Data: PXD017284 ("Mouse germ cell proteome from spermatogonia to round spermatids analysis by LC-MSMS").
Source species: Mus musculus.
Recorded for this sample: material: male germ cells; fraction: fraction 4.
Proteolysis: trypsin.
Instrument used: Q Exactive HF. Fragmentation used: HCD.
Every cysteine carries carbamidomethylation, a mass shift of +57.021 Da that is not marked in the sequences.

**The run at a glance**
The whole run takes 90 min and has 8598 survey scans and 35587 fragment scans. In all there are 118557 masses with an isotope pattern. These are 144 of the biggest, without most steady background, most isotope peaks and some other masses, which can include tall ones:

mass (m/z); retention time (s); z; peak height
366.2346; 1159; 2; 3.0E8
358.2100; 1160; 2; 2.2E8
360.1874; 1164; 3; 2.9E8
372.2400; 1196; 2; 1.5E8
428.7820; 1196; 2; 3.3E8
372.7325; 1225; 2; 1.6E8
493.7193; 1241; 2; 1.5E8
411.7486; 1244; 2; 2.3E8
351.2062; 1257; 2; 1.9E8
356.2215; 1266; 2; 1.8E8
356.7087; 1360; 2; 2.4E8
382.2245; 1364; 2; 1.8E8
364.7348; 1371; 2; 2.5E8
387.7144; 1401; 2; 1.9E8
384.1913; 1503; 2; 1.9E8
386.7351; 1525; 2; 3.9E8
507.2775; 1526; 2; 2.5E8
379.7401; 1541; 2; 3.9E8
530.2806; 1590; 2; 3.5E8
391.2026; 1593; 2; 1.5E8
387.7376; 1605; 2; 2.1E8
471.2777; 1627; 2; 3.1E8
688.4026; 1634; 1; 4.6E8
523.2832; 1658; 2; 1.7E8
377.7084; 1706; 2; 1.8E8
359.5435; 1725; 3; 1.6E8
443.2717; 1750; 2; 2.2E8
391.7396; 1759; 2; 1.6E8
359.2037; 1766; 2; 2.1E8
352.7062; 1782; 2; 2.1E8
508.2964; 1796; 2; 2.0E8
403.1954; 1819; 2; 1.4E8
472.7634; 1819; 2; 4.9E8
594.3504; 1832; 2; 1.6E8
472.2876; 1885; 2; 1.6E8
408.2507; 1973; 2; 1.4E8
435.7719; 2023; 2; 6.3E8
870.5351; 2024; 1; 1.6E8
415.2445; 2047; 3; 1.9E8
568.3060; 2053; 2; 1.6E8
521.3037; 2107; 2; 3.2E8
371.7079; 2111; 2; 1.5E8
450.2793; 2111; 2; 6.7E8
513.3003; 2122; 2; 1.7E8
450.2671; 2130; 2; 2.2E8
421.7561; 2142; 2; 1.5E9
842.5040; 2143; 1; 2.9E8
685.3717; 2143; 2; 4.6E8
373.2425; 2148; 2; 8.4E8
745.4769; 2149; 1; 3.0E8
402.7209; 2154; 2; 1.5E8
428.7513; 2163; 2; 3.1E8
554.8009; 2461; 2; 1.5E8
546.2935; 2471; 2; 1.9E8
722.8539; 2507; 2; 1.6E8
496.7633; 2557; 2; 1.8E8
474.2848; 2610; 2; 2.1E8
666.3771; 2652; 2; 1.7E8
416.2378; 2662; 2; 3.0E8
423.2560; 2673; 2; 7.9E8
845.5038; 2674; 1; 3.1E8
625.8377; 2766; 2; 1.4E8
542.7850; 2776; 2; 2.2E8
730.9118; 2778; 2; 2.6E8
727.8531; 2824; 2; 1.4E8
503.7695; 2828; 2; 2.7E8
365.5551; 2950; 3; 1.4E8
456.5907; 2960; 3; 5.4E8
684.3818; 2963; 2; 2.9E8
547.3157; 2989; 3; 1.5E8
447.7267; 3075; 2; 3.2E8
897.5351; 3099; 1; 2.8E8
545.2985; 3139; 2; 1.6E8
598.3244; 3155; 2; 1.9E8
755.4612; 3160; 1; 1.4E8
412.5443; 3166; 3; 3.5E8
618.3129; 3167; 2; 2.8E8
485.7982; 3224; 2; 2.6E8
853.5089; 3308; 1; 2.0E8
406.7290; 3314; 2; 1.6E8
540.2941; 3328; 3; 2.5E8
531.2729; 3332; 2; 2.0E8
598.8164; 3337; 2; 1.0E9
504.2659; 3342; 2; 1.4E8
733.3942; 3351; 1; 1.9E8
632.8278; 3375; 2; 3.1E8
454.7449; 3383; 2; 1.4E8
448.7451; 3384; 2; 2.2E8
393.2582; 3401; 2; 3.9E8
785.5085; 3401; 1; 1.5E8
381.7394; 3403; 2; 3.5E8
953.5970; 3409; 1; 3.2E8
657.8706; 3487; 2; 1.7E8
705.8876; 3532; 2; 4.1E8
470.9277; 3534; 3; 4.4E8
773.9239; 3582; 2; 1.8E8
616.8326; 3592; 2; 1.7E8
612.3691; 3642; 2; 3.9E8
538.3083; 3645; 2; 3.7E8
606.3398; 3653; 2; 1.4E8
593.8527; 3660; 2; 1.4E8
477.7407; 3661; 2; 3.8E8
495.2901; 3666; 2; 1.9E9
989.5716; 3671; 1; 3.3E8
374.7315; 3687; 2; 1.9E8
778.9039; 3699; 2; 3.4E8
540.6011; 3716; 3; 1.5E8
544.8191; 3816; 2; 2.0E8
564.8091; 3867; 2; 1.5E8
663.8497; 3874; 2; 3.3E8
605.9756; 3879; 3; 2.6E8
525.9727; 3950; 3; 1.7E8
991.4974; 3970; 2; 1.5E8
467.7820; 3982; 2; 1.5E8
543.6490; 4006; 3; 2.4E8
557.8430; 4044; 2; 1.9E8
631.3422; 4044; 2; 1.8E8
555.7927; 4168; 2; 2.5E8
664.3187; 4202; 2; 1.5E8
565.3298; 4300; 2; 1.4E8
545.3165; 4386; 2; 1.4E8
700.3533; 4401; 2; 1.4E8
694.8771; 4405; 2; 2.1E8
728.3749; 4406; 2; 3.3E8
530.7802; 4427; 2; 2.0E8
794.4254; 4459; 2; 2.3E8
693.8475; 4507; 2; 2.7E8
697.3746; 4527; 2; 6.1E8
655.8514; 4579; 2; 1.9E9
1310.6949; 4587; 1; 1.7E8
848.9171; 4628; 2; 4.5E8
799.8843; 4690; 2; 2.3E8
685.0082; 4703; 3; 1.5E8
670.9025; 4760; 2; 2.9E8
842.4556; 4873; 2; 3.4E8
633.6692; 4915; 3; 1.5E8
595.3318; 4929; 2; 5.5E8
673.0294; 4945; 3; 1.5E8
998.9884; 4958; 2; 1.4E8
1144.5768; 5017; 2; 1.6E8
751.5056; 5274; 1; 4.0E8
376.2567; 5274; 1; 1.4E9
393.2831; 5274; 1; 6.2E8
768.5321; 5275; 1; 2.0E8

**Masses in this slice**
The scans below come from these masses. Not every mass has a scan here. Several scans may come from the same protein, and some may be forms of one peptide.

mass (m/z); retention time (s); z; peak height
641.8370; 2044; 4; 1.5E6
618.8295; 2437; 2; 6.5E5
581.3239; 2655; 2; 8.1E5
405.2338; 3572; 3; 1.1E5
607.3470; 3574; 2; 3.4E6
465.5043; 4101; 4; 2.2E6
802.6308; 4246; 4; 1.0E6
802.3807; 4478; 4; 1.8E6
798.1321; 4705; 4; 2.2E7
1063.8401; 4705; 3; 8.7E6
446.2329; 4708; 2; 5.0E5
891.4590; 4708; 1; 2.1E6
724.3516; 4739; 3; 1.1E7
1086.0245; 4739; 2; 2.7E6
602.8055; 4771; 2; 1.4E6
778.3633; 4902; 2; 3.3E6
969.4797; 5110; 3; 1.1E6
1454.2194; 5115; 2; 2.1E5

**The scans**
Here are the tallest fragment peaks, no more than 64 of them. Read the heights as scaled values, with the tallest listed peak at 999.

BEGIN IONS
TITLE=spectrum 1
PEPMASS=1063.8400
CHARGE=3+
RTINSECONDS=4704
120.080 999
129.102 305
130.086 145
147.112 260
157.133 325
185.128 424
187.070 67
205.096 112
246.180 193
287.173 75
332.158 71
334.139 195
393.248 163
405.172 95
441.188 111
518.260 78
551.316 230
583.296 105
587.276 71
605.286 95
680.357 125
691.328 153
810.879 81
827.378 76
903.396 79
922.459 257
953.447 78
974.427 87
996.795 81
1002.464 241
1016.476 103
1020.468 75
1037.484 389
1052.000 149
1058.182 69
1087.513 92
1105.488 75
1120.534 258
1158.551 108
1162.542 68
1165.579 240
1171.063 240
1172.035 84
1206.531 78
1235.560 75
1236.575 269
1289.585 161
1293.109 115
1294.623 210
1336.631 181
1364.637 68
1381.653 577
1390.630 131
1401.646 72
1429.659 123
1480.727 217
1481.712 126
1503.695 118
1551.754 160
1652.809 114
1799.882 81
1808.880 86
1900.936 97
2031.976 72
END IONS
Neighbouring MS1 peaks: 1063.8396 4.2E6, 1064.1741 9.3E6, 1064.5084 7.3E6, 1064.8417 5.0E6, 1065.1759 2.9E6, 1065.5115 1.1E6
Candidate peptides:
1. LAFGESLMTHAMTFTAVSEKDNQEGTFVK (confidence 99%)
Assignments: F immonium = 120.08, y1-H2O = 129.10, y1-NH3 = 130.09, y1 = 147.11, a2 = 157.13, b2 = 185.13, internal GE = 187.07, internal FG = 205.10, y2 = 246.18, internal FGE = 334.14, y3 = 393.25, internal AFGE = 405.17, internal MTHA = 441.19, b5 = 518.26, y5 = 551.32, y10++ = 583.30, b6-H2O = 587.28, b6 = 605.29, y6 = 680.36, y12++ = 691.33, b15-H2O++ = 810.88, y8 = 922.46, y26+++ = 953.45, y27+++ = 1002.46, y18++ = 1016.48, y9-NH3 = 1020.47, y9 = 1037.48, y19++ = 1052.00, parent-NH3+++ = 1058.18, b10 = 1087.51, y20++ = 1120.53, b11 = 1158.55, y21-NH3++ = 1162.54, y10 = 1165.58, y21++ = 1171.06, y22++ = 1236.58, b12 = 1289.59, y23++ = 1293.11, y11 = 1294.62, y24++ = 1336.63, y12-NH3 = 1364.64, y12 = 1381.65, b13 = 1390.63, y26++ = 1429.66, y13 = 1480.73, y14 = 1551.75, y15 = 1652.81, y16 = 1799.88, b17 = 1808.88, y17 = 1900.94, y18 = 2031.98

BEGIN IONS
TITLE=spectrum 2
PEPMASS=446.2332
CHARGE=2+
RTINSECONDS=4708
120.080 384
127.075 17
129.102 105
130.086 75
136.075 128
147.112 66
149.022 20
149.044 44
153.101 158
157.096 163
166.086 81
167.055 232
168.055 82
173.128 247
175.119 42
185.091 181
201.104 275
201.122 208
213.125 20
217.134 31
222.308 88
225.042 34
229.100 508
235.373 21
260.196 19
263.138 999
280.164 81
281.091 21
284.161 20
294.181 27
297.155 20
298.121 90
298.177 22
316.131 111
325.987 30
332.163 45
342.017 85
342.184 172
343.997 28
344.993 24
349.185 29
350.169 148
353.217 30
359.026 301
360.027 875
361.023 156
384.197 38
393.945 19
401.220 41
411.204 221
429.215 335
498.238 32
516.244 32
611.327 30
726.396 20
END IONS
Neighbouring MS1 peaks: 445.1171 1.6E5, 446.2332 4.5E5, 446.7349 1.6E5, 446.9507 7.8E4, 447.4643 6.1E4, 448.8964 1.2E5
Candidate peptides:
1. ISPMLSPF (confidence 99%)
Assignments: F immonium = 120.08, y1 = 166.09, a2 = 173.13, b2 = 201.12, y2 = 263.14, b3-H2O = 280.16, internal SPM-H2O = 298.12, b3 = 298.18, internal SPM = 316.13, y3-H2O = 332.16, internal PML = 342.18, y3 = 350.17, a4 = 401.22, b4-H2O = 411.20, b4 = 429.22, b6-H2O = 611.33

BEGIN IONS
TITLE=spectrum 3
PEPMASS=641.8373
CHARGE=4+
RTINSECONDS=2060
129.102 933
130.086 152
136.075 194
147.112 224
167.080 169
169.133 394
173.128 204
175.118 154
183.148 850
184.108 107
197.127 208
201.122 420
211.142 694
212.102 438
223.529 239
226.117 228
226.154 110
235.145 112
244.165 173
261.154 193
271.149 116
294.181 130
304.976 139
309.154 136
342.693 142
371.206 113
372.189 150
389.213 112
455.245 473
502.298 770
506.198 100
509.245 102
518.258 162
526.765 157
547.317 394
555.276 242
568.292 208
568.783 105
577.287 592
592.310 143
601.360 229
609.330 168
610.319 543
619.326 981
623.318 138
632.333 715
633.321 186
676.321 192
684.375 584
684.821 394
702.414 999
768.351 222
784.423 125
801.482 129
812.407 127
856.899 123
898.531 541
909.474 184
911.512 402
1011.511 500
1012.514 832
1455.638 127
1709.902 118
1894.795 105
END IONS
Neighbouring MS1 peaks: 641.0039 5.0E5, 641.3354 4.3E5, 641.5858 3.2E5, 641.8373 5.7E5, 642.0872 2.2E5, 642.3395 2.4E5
Candidate peptides:
1. IPPNPSVHTHQQQNSPVTVIQNK isolated at M+1 (confidence 90%)
Assignments: y1-H2O = 129.10, y1-NH3 = 130.09, y1 = 147.11, a2 = 183.15, b2 = 211.14, y2 = 261.15, internal PPN = 309.15, y3-NH3 = 372.19, y3 = 389.21, y4 = 502.30, internal PPNPSV = 592.31, y5 = 601.36, y6 = 702.41, y7 = 801.48, y8 = 898.53

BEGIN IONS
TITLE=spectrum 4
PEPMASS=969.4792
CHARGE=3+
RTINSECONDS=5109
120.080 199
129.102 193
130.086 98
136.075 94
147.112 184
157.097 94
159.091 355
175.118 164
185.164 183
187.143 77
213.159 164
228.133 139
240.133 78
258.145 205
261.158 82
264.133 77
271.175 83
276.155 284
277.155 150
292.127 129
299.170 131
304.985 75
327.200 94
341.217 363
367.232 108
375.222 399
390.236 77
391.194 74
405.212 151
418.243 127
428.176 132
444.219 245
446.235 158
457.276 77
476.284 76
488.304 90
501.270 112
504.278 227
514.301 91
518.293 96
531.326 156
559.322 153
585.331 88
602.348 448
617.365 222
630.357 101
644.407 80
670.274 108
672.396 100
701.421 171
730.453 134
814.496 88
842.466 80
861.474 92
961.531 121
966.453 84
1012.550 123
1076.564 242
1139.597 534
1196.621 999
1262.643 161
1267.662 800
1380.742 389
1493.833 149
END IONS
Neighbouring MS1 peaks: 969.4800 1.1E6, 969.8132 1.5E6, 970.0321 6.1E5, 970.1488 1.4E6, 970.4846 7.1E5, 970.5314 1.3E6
Candidate peptides:
1. LVQYLLMNPTNDGGQWDM(+15.99)LVNIVEK (confidence 99%)
Assignments: y1-H2O = 129.10, y1-NH3 = 130.09, Y immonium = 136.08, y1 = 147.11, W immonium = 159.09, a2 = 185.16, b2 = 213.16, y2-H2O = 258.15, y2 = 276.16, internal LVN = 327.20, b3 = 341.22, y3 = 375.22, internal YLL = 390.24, internal VQY = 391.19, internal QYL = 405.21, internal PTND = 428.18, a4 = 476.28, y4 = 488.30, b4 = 504.28, internal QYLL = 518.29, y5-NH3 = 585.33, y5 = 602.35, b5 = 617.37, y6 = 701.42, b6 = 730.45, y7 = 814.50, b7 = 861.47, y8 = 961.53, y17++ = 966.45, y9 = 1076.56, y10 = 1262.64

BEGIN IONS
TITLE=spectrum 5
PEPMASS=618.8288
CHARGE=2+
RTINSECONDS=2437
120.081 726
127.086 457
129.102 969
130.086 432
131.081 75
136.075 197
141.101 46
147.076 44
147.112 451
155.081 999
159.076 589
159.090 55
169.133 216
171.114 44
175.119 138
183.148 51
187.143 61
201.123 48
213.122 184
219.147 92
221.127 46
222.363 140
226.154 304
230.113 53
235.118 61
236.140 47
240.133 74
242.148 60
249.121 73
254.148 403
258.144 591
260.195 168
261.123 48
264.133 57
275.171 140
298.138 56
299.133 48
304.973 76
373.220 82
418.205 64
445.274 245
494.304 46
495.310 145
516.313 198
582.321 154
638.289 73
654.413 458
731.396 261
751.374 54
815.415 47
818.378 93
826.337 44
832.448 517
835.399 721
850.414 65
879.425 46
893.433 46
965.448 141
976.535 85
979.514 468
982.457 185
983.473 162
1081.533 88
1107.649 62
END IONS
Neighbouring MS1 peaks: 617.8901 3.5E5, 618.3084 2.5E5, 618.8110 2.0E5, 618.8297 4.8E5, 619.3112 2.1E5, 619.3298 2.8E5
Candidate peptides:
1. TGVFTNTAGLQK (confidence 99%)
Assignments: F immonium = 120.08, y1-H2O = 129.10, y1-NH3 = 130.09, a2 = 131.08, y1 = 147.11, b2 = 159.08, internal TAG = 230.11, b3-H2O = 240.13, internal AGL = 242.15, b3 = 258.14, y2 = 275.17, y4 = 445.27, y5 = 516.31, y7 = 731.40, y8-NH3 = 815.42, y8 = 832.45, y9 = 979.51

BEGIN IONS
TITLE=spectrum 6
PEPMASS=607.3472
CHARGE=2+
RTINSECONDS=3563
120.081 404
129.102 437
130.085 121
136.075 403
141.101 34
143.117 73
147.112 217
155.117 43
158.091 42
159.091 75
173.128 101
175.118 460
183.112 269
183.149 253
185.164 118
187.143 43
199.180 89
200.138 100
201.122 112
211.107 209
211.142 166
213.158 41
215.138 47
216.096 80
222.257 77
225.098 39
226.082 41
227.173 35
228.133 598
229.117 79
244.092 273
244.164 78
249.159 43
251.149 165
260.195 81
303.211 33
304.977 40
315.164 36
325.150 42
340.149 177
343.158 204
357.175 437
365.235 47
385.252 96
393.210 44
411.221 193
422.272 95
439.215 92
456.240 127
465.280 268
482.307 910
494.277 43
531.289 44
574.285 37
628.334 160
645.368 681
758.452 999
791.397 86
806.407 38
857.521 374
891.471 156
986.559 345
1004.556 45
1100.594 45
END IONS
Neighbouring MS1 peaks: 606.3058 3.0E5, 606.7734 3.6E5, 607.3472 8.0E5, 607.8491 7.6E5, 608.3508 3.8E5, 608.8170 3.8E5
Candidate peptides:
1. LNEVLYPPLR (confidence 99%)
Assignments: Y immonium = 136.08, y1-NH3 = 158.09, y1 = 175.12, internal PL-CO = 183.15, internal VL-CO = 185.16, a2 = 200.14, internal EV-CO = 201.12, b2-NH3 = 211.11, internal PL = 211.14, internal VL = 213.16, internal NE-CO = 216.10, internal NE-H2O = 226.08, b2 = 228.13, internal EV = 229.12, internal NE = 244.09, internal NEV-H2O = 325.15, b3-NH3 = 340.15, internal NEV = 343.16, b3 = 357.18, y3 = 385.25, b4-NH3 = 439.22, b4 = 456.24, y4-NH3 = 465.28, y4 = 482.31, y5 = 645.37, y6 = 758.45, y7 = 857.52, y8 = 986.56, y9 = 1100.59

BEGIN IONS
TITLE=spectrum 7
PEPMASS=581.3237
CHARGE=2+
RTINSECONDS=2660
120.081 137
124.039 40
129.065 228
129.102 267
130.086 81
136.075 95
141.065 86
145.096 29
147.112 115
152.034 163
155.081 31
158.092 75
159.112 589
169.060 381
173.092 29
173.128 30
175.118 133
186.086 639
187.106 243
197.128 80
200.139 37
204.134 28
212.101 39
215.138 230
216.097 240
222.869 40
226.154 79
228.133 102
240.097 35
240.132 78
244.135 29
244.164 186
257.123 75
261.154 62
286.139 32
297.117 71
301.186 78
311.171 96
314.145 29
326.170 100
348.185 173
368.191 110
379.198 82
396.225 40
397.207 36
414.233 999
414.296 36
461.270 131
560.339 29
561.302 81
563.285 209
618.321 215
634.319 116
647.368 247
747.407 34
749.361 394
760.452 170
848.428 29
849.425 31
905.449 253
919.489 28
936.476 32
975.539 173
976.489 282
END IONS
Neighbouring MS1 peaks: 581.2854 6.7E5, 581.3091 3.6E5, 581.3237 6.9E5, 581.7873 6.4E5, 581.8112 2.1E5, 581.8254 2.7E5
Candidate peptides:
1. SVSQISVLSGGK (confidence 99%)
Assignments: y1-H2O = 129.10, y1-NH3 = 130.09, y1 = 147.11, a2 = 159.11, b2 = 187.11, y2 = 204.13, y3 = 261.15, y4 = 348.19, y5 = 461.27, y6 = 560.34, y7 = 647.37, y8 = 760.45, y10 = 975.54

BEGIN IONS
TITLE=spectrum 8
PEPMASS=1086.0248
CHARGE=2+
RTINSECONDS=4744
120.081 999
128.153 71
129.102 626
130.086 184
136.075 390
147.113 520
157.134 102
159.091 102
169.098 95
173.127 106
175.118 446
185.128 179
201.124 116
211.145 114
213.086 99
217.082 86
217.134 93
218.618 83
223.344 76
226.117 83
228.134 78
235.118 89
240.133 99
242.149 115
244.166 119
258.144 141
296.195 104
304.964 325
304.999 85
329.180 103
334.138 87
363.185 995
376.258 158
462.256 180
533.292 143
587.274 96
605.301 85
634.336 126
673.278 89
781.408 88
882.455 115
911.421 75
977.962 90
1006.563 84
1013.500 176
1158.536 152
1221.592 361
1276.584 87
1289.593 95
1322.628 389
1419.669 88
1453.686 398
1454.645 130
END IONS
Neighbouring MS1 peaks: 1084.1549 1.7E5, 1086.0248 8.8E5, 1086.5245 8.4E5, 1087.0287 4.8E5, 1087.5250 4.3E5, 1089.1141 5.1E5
Compared with scan 1, this peptide measures about 1018.46 Da lighter. The peaks in common include that scan's b2, b6, b12 and y1. Moved by the same mass: scan 1's y12 to 363.19 (y3 here), y13 to 462.26 (y4 here), y14 to 533.29 (y5 here), y15 to 634.34 (y6 here), y16 to 781.41 (y7 here).
Candidate peptides:
1. LAFGESLMTHAMTFTAVSEK (confidence 99%)
Assignments: F immonium = 120.08, y1-H2O = 129.10, y1-NH3 = 130.09, y1 = 147.11, a2 = 157.13, internal SL-CO = 173.13, b2 = 185.13, internal SL = 201.12, internal ES = 217.08, y2-H2O = 258.14, internal FGE = 334.14, y3 = 363.19, y4 = 462.26, y5 = 533.29, b6-H2O = 587.27, b6 = 605.30, y6 = 634.34, y7 = 781.41, y8 = 882.46, y17-H2O++ = 911.42, y9 = 1013.50, y11 = 1221.59, b12 = 1289.59, y12 = 1322.63, y13 = 1453.69

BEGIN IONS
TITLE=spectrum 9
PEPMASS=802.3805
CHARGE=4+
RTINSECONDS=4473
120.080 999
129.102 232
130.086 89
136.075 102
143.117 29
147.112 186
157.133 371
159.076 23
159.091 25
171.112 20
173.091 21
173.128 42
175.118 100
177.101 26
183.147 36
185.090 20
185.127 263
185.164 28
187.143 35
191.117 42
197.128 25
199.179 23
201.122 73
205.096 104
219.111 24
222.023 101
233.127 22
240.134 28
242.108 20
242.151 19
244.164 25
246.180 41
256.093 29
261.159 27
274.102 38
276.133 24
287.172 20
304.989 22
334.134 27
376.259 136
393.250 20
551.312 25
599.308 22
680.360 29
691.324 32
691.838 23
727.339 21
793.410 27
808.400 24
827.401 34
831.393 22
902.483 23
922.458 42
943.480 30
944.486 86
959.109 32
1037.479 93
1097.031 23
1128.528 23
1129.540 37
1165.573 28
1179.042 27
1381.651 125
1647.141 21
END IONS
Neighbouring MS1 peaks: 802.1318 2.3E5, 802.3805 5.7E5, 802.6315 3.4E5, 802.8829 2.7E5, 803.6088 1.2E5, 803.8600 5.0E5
Candidate peptides:
1. LAFGESLMTHAM(+15.99)TFTAVSEKDNQEGTFVK isolated at M+1 (confidence 85%)
2. other (confidence 15%)
Assignments: F immonium = 120.08, y1-H2O = 129.10, y1-NH3 = 130.09, internal AV-CO = 143.12, y1 = 147.11, a2 = 157.13, internal GT = 159.08, internal AV = 171.11, internal TA = 173.09, internal SL-CO = 173.13, internal FG-CO = 177.10, b2 = 185.13, internal AF-CO = 191.12, y3++ = 197.13, internal SL = 201.12, internal FG = 205.10, internal AF = 219.11, y2 = 246.18, internal GES-H2O = 256.09, internal GES = 274.10, internal AFG = 276.13, y3 = 393.25, y5 = 551.31, y6 = 680.36, y12++ = 691.32, y7 = 808.40, b8-H2O = 831.39, y8 = 922.46, y9 = 1037.48, y20++ = 1128.53, y10 = 1165.57, y21++ = 1179.04, y12 = 1381.65

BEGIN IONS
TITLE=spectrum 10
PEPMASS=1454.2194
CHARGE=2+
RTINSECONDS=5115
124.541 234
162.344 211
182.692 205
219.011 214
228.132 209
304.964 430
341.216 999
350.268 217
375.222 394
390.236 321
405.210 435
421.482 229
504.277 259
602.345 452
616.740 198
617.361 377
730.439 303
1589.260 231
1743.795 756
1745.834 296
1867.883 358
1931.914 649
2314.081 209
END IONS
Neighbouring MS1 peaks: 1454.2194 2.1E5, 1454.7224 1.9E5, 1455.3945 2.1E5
Candidate peptides:
1. LVQYLLMNPTNDGGQWDM(+15.99)LVNIVEK isolated at M+1 (confidence 90%)
Assignments: internal VQ = 228.13, b3 = 341.22, y3 = 375.22, internal YLL = 390.24, internal QYL = 405.21, b4 = 504.28, y5 = 602.35, b5 = 617.36, b6 = 730.44, y17 = 1931.91

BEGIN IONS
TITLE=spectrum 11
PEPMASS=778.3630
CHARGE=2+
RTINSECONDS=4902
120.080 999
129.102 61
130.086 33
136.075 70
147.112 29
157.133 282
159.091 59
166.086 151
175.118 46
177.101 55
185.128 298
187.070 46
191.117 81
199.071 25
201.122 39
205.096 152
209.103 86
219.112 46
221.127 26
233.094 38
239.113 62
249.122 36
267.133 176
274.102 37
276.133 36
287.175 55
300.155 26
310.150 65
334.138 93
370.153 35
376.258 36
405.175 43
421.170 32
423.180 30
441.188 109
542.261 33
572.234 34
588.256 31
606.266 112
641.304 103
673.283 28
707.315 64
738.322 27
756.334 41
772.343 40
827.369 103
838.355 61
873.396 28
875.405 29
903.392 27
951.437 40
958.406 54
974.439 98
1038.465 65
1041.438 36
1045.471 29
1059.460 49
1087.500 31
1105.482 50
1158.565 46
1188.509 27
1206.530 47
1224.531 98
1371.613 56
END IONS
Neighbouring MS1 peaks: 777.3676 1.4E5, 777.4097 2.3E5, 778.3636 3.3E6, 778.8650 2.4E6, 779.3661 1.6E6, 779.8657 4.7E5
Against scan 8, this peptide measures about 615.32 Da lighter. Recurring here: that scan's b2. Shifted by that mass: that scan's y7 to 166.09 (y1 here), y8 to 267.13 (y2 here), y11 to 606.27 (y5 here), y12 to 707.32 (y6 here), y13 to 838.36 (y7 here).
Candidate peptides:
1. LAFGESLMTHAMTF (confidence 99%)
Assignments: F immonium = 120.08, a2 = 157.13, y1 = 166.09, internal FG-CO = 177.10, b2 = 185.13, internal GE = 187.07, internal AF-CO = 191.12, internal SL = 201.12, internal FG = 205.10, internal HA = 209.10, internal AF = 219.11, internal MT = 233.09, internal TH = 239.11, y2-H2O = 249.12, y2 = 267.13, internal GES = 274.10, internal AFG = 276.13, internal THA = 310.15, internal FGE = 334.14, internal MTH = 370.15, internal AFGE = 405.18, internal FGES = 421.17, internal MTHA = 441.19, y5-H2O = 588.26, y5 = 606.27, y6 = 707.32, y7 = 838.36, y8 = 951.44, y9 = 1038.47, b11 = 1158.57, y11-H2O = 1206.53, y11 = 1224.53, y12 = 1371.61

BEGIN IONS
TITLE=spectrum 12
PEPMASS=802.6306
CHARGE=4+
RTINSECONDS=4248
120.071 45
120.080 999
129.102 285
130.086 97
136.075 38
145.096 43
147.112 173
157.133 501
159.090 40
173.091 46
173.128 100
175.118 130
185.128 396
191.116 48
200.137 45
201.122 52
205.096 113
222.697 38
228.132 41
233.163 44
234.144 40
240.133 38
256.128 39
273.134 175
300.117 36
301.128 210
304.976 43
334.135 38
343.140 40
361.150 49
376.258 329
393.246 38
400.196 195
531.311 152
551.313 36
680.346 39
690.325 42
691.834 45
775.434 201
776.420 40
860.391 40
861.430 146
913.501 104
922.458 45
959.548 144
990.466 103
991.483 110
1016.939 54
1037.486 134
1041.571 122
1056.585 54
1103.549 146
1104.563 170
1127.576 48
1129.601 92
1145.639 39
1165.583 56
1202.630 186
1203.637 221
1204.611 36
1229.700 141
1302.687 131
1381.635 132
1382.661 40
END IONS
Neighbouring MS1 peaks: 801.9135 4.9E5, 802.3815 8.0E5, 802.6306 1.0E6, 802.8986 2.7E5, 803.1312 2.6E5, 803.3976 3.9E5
Candidate peptides:
1. LAFGESLM(+15.99)THAMTFTAVSEKDNQEGTFVK isolated at M+2 (confidence 45%)
2. LAFGESLMTHAM(+15.99)TFTAVSEKDNQEGTFVK isolated at M+2 (confidence 40%)
Assignments (best match): F immonium = 120.08, y1-H2O = 129.10, y1-NH3 = 130.09, y1 = 147.11, a2 = 157.13, b2 = 185.13, internal FGE = 334.14, y3 = 393.25, y5 = 551.31, y6 = 680.35, y8 = 922.46, y9 = 1037.49, y10 = 1165.58, y12 = 1381.64

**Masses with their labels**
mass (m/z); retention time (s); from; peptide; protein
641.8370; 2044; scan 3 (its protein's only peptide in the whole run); IPPNPSVHTHQQQNSPVTVIQNK isolated at M+1; Arid2 (rests on one peptide)
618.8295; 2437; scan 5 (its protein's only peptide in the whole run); TGVFTNTAGLQK; Rtel1 (rests on one peptide)
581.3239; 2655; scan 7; SVSQISVLSGGK; Arpc1b
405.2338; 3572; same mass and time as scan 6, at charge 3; LNEVLYPPLR; Plcb3
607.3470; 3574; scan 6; LNEVLYPPLR; Plcb3
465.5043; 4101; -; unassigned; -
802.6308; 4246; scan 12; LAFGESLM(+15.99)THAMTFTAVSEKDNQEGTFVK isolated at M+2 (site uncertain); Blmh
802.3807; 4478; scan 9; LAFGESLMTHAM(+15.99)TFTAVSEKDNQEGTFVK isolated at M+1; Blmh
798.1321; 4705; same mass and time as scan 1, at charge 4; LAFGESLMTHAMTFTAVSEKDNQEGTFVK; Blmh
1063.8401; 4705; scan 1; LAFGESLMTHAMTFTAVSEKDNQEGTFVK; Blmh
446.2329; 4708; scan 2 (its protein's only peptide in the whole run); ISPMLSPF; Babam2 (rests on one peptide)
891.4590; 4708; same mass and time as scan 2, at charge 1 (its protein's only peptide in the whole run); ISPMLSPF; Babam2 (rests on one peptide)
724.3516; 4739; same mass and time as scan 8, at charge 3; LAFGESLMTHAMTFTAVSEK; Blmh
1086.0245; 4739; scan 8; LAFGESLMTHAMTFTAVSEK; Blmh
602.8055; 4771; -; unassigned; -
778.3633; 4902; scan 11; LAFGESLMTHAMTF; Blmh
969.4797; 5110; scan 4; LVQYLLMNPTNDGGQWDM(+15.99)LVNIVEK; Blmh
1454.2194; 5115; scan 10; LVQYLLMNPTNDGGQWDM(+15.99)LVNIVEK isolated at M+1; Blmh

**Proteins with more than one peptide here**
- Scans 1, 4, 8, 9, 10, 11 and 12: 4 peptides of Bleomycin hydrolase (Blmh, Q8R016). These scans cover residues 132-156 and 363-391 of its 455 residues.